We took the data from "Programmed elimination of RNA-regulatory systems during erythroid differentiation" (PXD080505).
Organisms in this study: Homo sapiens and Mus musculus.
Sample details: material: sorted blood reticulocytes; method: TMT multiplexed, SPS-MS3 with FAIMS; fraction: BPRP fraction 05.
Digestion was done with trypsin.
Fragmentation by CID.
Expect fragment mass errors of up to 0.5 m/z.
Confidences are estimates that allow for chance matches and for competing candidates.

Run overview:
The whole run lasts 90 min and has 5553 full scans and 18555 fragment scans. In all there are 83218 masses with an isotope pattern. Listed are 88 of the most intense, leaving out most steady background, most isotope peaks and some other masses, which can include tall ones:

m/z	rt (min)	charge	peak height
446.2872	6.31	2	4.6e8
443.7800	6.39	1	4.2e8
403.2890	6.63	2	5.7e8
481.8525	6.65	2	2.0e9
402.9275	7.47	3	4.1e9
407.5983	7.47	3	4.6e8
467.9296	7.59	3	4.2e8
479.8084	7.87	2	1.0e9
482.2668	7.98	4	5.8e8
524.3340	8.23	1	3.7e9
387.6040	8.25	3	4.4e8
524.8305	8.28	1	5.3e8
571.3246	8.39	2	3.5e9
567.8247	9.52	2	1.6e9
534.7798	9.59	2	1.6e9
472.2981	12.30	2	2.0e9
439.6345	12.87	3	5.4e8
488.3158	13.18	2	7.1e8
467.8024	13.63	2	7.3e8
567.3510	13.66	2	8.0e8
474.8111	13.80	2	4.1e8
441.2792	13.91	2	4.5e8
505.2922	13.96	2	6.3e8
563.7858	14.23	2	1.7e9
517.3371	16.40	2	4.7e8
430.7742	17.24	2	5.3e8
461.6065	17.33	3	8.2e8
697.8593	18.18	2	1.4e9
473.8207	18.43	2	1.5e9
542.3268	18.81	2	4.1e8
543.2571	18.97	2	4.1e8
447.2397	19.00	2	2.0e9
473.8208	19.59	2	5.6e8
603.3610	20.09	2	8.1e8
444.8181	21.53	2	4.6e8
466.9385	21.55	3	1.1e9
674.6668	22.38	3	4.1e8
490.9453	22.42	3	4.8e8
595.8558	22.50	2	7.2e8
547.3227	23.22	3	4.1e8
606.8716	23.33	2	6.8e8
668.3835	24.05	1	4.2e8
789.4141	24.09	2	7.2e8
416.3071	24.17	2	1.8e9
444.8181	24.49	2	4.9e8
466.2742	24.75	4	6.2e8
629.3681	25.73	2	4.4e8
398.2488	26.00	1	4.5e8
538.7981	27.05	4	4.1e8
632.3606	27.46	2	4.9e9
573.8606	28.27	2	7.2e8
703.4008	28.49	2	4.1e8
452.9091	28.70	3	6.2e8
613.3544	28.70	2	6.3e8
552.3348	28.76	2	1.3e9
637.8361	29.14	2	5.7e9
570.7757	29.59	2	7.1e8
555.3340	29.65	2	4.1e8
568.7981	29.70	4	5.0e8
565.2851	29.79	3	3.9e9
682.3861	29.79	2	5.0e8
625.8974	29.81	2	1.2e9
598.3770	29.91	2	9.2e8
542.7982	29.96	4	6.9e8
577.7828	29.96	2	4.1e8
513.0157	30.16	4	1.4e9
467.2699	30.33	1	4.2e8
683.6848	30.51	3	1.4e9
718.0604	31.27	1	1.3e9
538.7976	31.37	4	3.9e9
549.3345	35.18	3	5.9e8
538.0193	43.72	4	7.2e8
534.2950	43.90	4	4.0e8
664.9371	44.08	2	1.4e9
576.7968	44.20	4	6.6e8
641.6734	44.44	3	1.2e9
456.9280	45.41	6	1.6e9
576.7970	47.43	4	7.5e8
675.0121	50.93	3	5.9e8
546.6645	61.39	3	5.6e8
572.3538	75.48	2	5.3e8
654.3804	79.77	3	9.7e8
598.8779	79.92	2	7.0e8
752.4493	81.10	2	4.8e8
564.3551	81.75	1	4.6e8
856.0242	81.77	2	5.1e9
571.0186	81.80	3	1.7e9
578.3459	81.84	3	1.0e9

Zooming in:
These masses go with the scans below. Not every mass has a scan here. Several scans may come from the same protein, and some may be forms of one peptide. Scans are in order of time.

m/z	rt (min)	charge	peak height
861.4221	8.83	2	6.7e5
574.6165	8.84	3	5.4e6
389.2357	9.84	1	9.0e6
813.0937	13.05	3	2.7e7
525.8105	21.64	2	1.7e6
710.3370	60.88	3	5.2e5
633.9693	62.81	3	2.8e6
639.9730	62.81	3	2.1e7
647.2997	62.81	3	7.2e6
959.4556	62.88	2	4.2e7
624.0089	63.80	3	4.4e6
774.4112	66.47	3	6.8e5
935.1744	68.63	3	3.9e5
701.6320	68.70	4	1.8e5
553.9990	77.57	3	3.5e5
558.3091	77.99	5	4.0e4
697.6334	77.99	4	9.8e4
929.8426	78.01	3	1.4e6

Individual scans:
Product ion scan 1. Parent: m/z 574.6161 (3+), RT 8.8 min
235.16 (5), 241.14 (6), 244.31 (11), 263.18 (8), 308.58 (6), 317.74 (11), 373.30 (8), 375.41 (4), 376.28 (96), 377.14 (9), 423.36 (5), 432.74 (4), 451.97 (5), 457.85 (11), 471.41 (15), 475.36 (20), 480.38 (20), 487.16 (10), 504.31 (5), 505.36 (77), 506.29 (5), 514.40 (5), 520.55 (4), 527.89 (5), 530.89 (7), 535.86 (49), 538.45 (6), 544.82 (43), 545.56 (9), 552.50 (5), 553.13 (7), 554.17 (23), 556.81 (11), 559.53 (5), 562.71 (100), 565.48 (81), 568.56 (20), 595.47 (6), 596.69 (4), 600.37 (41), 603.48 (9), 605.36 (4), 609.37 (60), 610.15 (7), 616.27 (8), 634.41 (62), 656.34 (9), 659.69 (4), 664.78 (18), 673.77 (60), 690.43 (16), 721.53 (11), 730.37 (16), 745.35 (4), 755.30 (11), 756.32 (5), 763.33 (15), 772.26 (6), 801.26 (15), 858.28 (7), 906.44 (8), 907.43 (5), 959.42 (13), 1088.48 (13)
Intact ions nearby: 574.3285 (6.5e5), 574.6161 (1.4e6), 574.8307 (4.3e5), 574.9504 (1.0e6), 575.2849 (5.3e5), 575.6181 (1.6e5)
Fragment assignments: 376.28 = y1+ +K(tmt), 505.36 = y2+ +E, 634.41 = y3+ +E, 317.74 = y3++, 763.33 = y4+ +E, 432.74 = y5++ +T, 605.36 = y8++ +C(cam)QG, 730.37 = y10++ +LH, 263.18 = b2+ +YV, 801.26 = b6+, 858.28 = b7+ +G, 959.42 = b8+ +T, 480.38 = b8++, 1088.48 = b9+ +E, 544.82 = b9++, 609.37 = b10++ +E, 616.27 = y3-H2O+, 745.35 = y4-H2O+, 721.53 = y10-H2O++, 471.41 = b8-H2O++, 535.86 = b9-H2O++, 600.37 = b10-H2O++, 235.16 = a2+, 664.78 = b11-H2O++ or y9-H2O++, 673.77 = y9++ or b11++, 377.14 = y1+ M+1, 506.29 = y2+ M+1
Putative peptide: YVLHC(cam)QGTEEEK(tmt) - confident
Source protein: Eukaryotic peptide chain release factor subunit 1 (Etf1, Q8BWY3)

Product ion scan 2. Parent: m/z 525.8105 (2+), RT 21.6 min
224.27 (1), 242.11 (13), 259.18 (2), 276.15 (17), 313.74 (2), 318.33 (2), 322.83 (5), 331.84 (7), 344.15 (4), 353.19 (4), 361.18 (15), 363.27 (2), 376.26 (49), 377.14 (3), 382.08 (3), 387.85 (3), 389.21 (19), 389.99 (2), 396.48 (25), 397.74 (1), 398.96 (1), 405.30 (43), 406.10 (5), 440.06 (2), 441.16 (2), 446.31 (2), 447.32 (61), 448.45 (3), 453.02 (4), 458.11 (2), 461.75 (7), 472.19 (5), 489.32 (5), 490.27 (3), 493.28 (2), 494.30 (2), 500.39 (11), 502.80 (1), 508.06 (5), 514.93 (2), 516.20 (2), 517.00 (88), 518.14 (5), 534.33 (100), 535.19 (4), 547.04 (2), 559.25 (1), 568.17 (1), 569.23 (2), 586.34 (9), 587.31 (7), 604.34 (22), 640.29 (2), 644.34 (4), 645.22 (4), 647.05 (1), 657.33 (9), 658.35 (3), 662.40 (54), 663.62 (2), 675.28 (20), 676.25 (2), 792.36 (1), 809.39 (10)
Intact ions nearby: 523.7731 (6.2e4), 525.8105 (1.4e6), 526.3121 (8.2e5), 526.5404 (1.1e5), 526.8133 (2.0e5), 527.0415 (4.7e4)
Fragment assignments: 376.26 = y1+ +K(tmt), 447.32 = y2+ +A, 534.33 = y3+ +S, 662.40 = y4+ +Q, 331.84 = y4++, 809.39 = y5+ +F, 405.30 = y5++, 461.75 = y6++ +I, 242.11 = b3+ +AGI, 389.21 = b4+ +F, 604.34 = b6+ +QS, 675.28 = b7+ +A, 644.34 = y4-H2O+, 586.34 = b6-H2O+, 657.33 = b7-H2O+, 361.18 = a4+, 517.00 = precursor-H2O++, 377.14 = y1+ M+1, 448.45 = y2+ M+1, 535.19 = y3+ M+1, 676.25 = b7+ M+1
Putative peptide: AGIFQSAK(tmt) - confident
Source protein: Cytochrome c oxidase subunit 6C (Cox6c, Q9CPQ1)

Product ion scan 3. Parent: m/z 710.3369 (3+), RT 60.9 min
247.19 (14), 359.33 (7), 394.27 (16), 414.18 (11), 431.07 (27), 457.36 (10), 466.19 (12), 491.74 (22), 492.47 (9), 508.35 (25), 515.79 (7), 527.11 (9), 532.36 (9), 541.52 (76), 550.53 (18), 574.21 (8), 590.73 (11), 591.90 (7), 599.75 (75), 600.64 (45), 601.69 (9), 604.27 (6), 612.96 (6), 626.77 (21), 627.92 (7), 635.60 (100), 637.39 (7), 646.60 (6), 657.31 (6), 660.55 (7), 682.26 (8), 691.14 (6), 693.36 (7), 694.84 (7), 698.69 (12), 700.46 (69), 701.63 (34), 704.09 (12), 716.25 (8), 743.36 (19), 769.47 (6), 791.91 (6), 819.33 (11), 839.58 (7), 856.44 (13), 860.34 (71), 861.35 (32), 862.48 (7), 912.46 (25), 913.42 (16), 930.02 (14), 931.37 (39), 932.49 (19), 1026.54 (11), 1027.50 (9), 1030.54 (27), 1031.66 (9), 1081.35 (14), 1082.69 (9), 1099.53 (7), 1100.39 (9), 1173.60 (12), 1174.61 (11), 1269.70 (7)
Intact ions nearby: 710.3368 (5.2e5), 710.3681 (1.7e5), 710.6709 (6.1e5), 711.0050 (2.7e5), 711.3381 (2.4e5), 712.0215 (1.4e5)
Fragment assignments: 359.33 = y3+ +SPR, 700.46 = y6+ +PED, 860.34 = y7+ +C(cam), 931.37 = y8+ +A, 466.19 = y8++, 1030.54 = y9+ +V, 515.79 = y9++, 637.39 = y12++ +GSV, 856.44 = b7+, 1099.53 = b10+ +GSV, 550.53 = b10++, 599.75 = b11++ +V, 1269.70 = b12+ +A, 635.60 = b12++, 682.26 = y6-H2O+, 491.74 = b9-H2O++, 541.52 = b10-H2O++, 743.36 = b6+ or y14++, 701.63 = y6+ M+1, 861.35 = y7+ M+1, 932.49 = y8+ M+1, 1031.66 = y9+ M+1
Putative peptide: QEEAWVIGSVVAC(cam)PEDSPR - fairly confident
Source protein: Trifunctional purine biosynthetic protein adenosine-3 (Gart, Q64737)

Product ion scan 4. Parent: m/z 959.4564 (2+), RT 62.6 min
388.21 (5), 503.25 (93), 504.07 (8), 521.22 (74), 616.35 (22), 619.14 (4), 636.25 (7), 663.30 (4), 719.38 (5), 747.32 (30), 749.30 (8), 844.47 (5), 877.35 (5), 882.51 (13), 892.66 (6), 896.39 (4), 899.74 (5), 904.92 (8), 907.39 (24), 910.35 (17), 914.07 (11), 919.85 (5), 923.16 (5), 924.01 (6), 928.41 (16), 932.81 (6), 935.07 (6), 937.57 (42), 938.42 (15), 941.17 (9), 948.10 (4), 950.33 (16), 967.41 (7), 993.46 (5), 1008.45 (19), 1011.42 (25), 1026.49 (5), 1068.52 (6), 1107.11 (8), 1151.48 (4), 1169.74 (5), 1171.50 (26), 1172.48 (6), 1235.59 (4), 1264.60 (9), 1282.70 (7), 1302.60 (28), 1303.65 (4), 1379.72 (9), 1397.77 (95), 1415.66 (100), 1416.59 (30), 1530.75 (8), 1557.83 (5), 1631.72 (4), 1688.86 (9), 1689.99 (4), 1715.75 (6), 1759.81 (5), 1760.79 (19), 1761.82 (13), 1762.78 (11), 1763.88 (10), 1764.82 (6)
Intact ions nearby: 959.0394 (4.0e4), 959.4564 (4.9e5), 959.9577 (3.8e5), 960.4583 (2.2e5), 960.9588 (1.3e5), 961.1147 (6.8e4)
Fragment assignments: 521.22 = y3+ +C(cam)WR, 636.25 = y4+ +D, 749.30 = y5+ +L, 907.39 = y7+ +GT, 1008.45 = y8+ +T, 1171.50 = y9+ +Y, 1302.60 = y10+ +M, 1415.66 = y11+ +I, 1530.75 = y12+ +D, 1631.72 = y13+ +T, 388.21 = b2+ +(tmt)-GT, 503.25 = b3+ +D, 616.35 = b4+ +I, 747.32 = b5+ +M, 910.35 = b6+ +Y, 1011.42 = b7+ +T, 1068.52 = b8+ +G, 1169.74 = b9+ +T, 1282.70 = b10+ +L, 1397.77 = b11+ +D, 1557.83 = b12+ +C(cam), 619.14 = y4-NH3+, 993.46 = b7-H2O+, 1151.48 = b9-H2O+, 1264.60 = b10-H2O+, 1379.72 = b11-H2O+, 719.38 = a5+, 882.51 = a6+, 1715.75 = a13+, 950.33 = precursor-H2O++, 504.07 = b3+ M+1, 1172.48 = y9+ M+1, 1303.65 = y10+ M+1, 1416.59 = y11+ M+1
Putative peptide: (tmt)-GTDIMYTGTLDC(cam)WR - confident
Source protein: ADP/ATP translocase 2 (Slc25a5, P51881)

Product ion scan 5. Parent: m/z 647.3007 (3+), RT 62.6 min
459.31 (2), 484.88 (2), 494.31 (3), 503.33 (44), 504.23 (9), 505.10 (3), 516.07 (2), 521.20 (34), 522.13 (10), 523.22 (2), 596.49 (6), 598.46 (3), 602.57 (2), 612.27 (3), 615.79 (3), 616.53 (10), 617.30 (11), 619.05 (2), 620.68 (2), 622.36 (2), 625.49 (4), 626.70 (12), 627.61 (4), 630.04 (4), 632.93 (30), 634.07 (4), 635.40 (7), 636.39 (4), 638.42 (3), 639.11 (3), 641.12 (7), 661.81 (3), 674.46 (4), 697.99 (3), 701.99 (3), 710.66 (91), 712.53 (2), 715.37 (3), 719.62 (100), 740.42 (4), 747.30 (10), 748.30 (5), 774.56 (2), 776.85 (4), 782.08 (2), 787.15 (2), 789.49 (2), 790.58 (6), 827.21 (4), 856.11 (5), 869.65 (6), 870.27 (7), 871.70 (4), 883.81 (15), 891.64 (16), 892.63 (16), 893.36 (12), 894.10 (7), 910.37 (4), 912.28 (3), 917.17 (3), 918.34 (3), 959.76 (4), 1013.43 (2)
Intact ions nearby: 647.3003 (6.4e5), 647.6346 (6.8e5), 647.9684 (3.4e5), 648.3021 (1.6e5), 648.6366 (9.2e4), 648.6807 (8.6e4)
Compared with scan 4, the neutral mass is about 21.98 Da heavier. Shared peaks include that scan's b3+, b4+, b5+, b6+ and y3+.
Fragment assignments: 521.20 = y3+ +C(cam)WR, 719.62 = y11++, 503.33 = b3+ +(tmt)-GTD, 616.53 = b4+ +I, 747.30 = b5+ +M, 910.37 = b6+ +Y, 710.66 = b11++, 883.81 = b13++ +C(cam)W, 632.93 = b10-H2O++, 504.23 = b3+ M+1, 522.13 = y3+ M+1, 748.30 = b5+ M+1
Putative peptide: (tmt)-GTDIMYTGTLDC(cam)WR and a sodium ion in place of a proton (+21.982 Da), position not fixed by the fragments - fairly confident
Source protein: ADP/ATP translocase 2 (Slc25a5, P51881)

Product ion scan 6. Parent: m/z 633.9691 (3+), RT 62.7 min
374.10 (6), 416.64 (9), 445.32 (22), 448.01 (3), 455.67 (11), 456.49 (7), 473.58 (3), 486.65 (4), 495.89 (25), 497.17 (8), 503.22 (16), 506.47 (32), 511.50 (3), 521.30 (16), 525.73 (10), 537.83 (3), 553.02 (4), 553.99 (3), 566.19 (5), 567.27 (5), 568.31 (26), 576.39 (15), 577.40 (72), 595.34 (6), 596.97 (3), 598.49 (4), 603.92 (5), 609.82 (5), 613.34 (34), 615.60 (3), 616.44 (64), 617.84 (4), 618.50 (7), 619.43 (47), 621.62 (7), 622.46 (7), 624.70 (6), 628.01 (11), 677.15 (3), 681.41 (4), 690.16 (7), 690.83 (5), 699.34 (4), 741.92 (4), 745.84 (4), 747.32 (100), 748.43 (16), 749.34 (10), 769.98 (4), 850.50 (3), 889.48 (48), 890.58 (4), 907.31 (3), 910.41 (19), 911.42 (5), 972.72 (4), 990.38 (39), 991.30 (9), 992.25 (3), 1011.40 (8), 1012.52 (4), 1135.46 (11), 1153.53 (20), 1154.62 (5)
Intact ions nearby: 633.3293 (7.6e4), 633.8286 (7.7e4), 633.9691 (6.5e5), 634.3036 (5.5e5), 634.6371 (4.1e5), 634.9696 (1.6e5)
Against scan 4, this peptide measures about 18.01 Da lighter. Recurring here: scan 4's b3+, b4+, b5+, b6+, b7+, y3+ and y5+. Moved by the same mass: that scan's y7+ to 889.48, y8+ to 990.38, y9+ to 1153.53.
Fragment assignments: 521.30 = y3+ +C(cam)WR, 749.34 = y5+ +LD, 416.64 = y6++ +T(-h2o), 889.48 = y7+ +G, 445.32 = y7++, 990.38 = y8+ +T, 495.89 = y8++, 1153.53 = y9+ +Y, 577.40 = y9++, 699.34 = y11++ +IM, 503.22 = b3+ +(tmt)-GTD, 616.44 = b4+ +I, 747.32 = b5+ +M, 910.41 = b6+ +Y, 455.67 = b6++, 1011.40 = b7+ +T, 506.47 = b7++, 576.39 = b9++ +GT(-h2o), 1135.46 = y9-H2O+, 568.31 = y9-H2O++, 525.73 = b8-H2O++, 628.01 = precursor-H2O+++, 748.43 = b5+ M+1, 890.58 = y7+ M+1, 911.42 = b6+ M+1, 991.30 = y8+ M+1, 1012.52 = b7+ M+1, 1154.62 = y9+ M+1
Putative peptide: (tmt)-GTDIMYTGT(-h2o)LDC(cam)WR - tentative or (tmt)-GTDIMYT(-h2o)GTLDC(cam)WR - doubtful
Source protein: ADP/ATP translocase 2 (Slc25a5, P51881), if the peptide is right

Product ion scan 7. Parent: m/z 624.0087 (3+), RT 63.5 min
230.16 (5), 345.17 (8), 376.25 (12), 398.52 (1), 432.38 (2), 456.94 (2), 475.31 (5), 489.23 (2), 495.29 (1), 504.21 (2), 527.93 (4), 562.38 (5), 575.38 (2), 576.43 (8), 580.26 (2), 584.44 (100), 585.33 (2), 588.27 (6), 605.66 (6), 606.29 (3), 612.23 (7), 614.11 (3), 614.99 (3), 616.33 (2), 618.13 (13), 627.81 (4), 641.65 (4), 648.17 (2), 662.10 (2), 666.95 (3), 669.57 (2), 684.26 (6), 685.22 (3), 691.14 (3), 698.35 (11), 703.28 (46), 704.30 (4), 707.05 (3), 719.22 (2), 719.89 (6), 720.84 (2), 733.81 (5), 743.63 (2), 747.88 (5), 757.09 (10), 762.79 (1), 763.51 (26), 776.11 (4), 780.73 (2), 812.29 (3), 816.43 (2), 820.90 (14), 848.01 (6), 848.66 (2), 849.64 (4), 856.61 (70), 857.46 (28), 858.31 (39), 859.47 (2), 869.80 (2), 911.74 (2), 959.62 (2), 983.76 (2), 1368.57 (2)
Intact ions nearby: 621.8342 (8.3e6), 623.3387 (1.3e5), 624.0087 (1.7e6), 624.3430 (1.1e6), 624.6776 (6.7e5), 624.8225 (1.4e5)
Fragment assignments: none
Putative peptide: unassigned

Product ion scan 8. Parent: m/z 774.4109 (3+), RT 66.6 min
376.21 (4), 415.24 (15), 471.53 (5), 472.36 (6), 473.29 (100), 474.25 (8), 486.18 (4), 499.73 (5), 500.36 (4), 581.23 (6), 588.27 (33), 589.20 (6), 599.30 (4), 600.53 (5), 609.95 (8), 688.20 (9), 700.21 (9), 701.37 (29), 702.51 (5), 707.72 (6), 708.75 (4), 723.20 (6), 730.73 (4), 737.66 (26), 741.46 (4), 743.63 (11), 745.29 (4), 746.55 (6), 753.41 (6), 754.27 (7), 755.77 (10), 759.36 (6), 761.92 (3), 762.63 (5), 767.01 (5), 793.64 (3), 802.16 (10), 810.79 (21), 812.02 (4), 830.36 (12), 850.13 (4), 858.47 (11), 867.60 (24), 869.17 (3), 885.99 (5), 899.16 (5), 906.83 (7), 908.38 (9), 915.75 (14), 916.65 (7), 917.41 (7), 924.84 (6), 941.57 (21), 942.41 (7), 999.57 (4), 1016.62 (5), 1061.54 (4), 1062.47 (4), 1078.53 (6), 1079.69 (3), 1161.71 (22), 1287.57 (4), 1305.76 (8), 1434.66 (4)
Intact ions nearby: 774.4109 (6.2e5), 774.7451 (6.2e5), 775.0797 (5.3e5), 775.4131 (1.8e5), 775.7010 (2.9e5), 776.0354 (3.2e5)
Fragment assignments: 376.21 = y1+ +K(tmt), 473.29 = y2+ +P, 588.27 = y3+ +D, 701.37 = y4+ +I, 830.36 = y5+ +E, 1016.62 = y6+ +W, 415.24 = b2+ +(tmt)-NA, 599.30 = b4+ +PS, 700.21 = b5+ +T, 941.57 = b8+ +AGL, 1161.71 = b10+ +GY, 609.95 = b11++ +G, 1305.76 = b12+ +S, 746.55 = b13++ +W, 810.79 = b14++ +E, 867.60 = b15++ +I, 999.57 = y6-NH3+, 753.41 = b6-H2O+, 1287.57 = b12-H2O+, 737.66 = b13-H2O++, 858.47 = b15-H2O++, 474.25 = y2+ M+1, 589.20 = y3+ M+1, 702.51 = y4+ M+1, 942.41 = b8+ M+1
Putative peptide: (tmt)-NAPSTAGLGYGSWEIDPK(tmt) - confident
Source protein: Tyrosine-protein kinase BTK (Btk, P35991)

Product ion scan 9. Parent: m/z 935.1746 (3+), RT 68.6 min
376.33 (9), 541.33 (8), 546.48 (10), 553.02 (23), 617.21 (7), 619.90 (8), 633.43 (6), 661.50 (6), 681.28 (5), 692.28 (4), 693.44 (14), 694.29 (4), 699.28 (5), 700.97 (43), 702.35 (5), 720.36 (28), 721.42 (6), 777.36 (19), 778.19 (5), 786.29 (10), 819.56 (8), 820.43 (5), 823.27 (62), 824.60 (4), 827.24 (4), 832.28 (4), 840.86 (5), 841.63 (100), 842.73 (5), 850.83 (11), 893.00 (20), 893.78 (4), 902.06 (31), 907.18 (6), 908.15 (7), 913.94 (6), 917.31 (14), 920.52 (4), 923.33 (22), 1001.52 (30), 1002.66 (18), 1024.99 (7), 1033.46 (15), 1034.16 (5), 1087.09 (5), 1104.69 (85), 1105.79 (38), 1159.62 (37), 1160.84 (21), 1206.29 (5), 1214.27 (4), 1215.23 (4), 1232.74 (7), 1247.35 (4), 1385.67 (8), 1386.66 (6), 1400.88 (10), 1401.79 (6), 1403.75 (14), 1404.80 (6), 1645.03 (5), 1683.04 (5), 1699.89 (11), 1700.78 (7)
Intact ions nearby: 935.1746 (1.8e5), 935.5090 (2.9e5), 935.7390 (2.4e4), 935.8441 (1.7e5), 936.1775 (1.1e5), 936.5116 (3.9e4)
Fragment assignments: 376.33 = y1+ +K(tmt), 546.48 = y3+ +GL, 633.43 = y4+ +S, 720.36 = y5+ +S, 819.56 = y6+ +V, 920.52 = y7+ +T, 1104.69 = y9+ +PS, 553.02 = y9++, 1232.74 = y10+ +Q, 1400.88 = y12+ +PA, 700.97 = y12++, 1645.03 = y14+ +PM(ox), 823.27 = y14++, 902.06 = y16++ +GT, 1087.09 = y20++, 1001.52 = b7+, 1159.62 = b9+ +GT, 1403.75 = b11+ +PM(ox), 786.29 = b13++ +PA, 1699.89 = b14+ +Q, 850.83 = b14++, 893.00 = y16-H2O++, 1385.67 = b11-H2O+, 693.44 = b11-H2O++, 777.36 = b13-H2O++, 841.63 = b14-H2O++, 1033.46 = b18-H2O++, 721.42 = y5+ M+1, 820.43 = y6+ M+1, 1002.66 = b7+ M+1, 1105.79 = y9+ M+1, 1386.66 = b11-H2O+ M+1, 1401.79 = y12+ M+1, 1404.80 = b11+ M+1, 1700.78 = b14+ M+1
Putative peptide: (tmt)-WTNLGTVGTPM(ox)PAQPSTVSSGLK(tmt) - confident
Source protein: Amyloid beta A4 precursor protein-binding family B member 1-interacting protein (Apbb1ip, Q8R5A3)

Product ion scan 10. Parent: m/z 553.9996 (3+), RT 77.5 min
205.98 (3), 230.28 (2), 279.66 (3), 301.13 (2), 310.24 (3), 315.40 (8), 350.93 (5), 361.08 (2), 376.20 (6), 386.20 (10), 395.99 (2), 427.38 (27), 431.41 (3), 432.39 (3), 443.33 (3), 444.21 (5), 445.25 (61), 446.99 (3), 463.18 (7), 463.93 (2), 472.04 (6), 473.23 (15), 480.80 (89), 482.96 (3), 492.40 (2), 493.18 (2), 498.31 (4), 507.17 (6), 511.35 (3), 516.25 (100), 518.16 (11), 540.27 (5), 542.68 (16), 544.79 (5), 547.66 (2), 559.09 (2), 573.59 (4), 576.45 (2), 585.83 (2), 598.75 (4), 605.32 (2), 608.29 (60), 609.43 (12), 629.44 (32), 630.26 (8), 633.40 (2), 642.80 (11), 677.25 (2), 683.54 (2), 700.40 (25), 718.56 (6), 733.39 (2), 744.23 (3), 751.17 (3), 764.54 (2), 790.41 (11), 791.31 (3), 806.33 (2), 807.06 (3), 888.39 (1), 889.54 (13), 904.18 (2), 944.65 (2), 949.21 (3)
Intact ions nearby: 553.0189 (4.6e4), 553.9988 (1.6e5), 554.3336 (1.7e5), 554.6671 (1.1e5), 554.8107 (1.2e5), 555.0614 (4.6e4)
Fragment assignments: none
Putative peptide: no reliable match

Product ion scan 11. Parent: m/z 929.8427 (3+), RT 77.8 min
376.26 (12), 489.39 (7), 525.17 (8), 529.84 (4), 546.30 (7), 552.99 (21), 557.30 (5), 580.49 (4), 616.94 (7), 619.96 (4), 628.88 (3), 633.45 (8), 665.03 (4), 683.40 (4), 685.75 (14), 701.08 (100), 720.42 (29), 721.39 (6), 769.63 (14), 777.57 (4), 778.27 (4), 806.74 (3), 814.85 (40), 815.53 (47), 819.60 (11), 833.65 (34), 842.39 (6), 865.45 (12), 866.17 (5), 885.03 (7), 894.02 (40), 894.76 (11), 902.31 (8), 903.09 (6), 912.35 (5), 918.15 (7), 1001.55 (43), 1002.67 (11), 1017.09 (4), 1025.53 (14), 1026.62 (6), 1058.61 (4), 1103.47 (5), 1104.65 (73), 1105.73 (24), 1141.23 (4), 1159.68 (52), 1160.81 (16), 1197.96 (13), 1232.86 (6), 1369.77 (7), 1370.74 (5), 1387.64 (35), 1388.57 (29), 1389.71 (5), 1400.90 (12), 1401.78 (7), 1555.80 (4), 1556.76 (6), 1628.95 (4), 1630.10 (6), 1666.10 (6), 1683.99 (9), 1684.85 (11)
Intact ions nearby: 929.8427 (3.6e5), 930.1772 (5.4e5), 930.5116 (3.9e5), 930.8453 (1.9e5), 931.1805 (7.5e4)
Relative to scan 9, the neutral mass is about 16.00 Da lighter. Recurring here: scan 9's y3+, y4+, y5+, y6+, y9+, y9++, y12+ and y12++. Moved by the same mass, divided by the ion's charge: scan 9's b11+ to 1387.64, b14+ to 1683.99, b14++ to 842.39, y14+ to 1628.95, y14++ to 814.85.
Fragment assignments: 376.26 = y1+ +K(tmt), 489.39 = y2+ +L, 546.30 = y3+ +G, 633.45 = y4+ +S, 720.42 = y5+ +S, 819.60 = y6+ +V, 1104.65 = y9+ +PST, 552.99 = y9++, 616.94 = y10++ +Q, 1400.90 = y12+ +PA, 701.08 = y12++, 1628.95 = y14+ +PM, 814.85 = y14++, 865.45 = y15++ +T, 894.02 = y16++ +G, 1001.55 = b7+, 1058.61 = b8+ +G, 1159.68 = b9+ +T, 1387.64 = b11+ +PM, 1555.80 = b13+ +PA, 1683.99 = b14+ +Q, 842.39 = b14++, 885.03 = y16-H2O++, 1369.77 = b11-H2O+, 769.63 = b13-H2O++, 833.65 = b14-H2O++, 1025.53 = b18-H2O++, 1141.23 = b21-H2O++, 685.75 = b11-H2O++ or b11-NH3++, 721.39 = y5+ M+1, 1002.67 = b7+ M+1, 1105.73 = y9+ M+1, 1160.81 = b9+ M+1, 1388.57 = b11+ M+1, 1401.78 = y12+ M+1, 1684.85 = b14+ M+1
Putative peptide: (tmt)-WTNLGTVGTPMPAQPSTVSSGLK(tmt) - confident
Source protein: Amyloid beta A4 precursor protein-binding family B member 1-interacting protein (Apbb1ip, Q8R5A3)

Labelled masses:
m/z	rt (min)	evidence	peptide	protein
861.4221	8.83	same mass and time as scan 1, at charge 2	YVLHC(cam)QGTEEEK(tmt)	Etf1
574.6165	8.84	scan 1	YVLHC(cam)QGTEEEK(tmt)	Etf1
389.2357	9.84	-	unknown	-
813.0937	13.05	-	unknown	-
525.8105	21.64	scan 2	AGIFQSAK(tmt)	Cox6c
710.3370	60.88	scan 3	QEEAWVIGSVVAC(cam)PEDSPR	Gart
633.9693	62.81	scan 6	(tmt)-GTDIMYTGT(-h2o)LDC(cam)WR (uncertain)	Slc25a5, if the peptide is right
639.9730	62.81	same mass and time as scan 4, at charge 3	(tmt)-GTDIMYTGTLDC(cam)WR	Slc25a5
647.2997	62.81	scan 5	(tmt)-GTDIMYTGTLDC(cam)WR, carrying a sodium ion in place of a proton (+21.982 Da) at an undetermined site	Slc25a5
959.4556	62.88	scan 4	(tmt)-GTDIMYTGTLDC(cam)WR	Slc25a5
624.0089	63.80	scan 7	unknown	-
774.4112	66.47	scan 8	(tmt)-NAPSTAGLGYGSWEIDPK(tmt)	Btk
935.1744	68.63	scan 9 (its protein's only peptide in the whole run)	(tmt)-WTNLGTVGTPM(ox)PAQPSTVSSGLK(tmt)	Apbb1ip (rests on one peptide)
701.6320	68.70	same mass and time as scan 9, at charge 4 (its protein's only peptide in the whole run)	(tmt)-WTNLGTVGTPM(ox)PAQPSTVSSGLK(tmt)	Apbb1ip (rests on one peptide)
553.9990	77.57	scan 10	unknown	-
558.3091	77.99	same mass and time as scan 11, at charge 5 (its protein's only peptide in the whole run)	(tmt)-WTNLGTVGTPMPAQPSTVSSGLK(tmt)	Apbb1ip (rests on one peptide)
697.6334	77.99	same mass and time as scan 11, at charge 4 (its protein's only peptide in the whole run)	(tmt)-WTNLGTVGTPMPAQPSTVSSGLK(tmt)	Apbb1ip (rests on one peptide)
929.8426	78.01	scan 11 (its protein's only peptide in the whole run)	(tmt)-WTNLGTVGTPMPAQPSTVSSGLK(tmt)	Apbb1ip (rests on one peptide)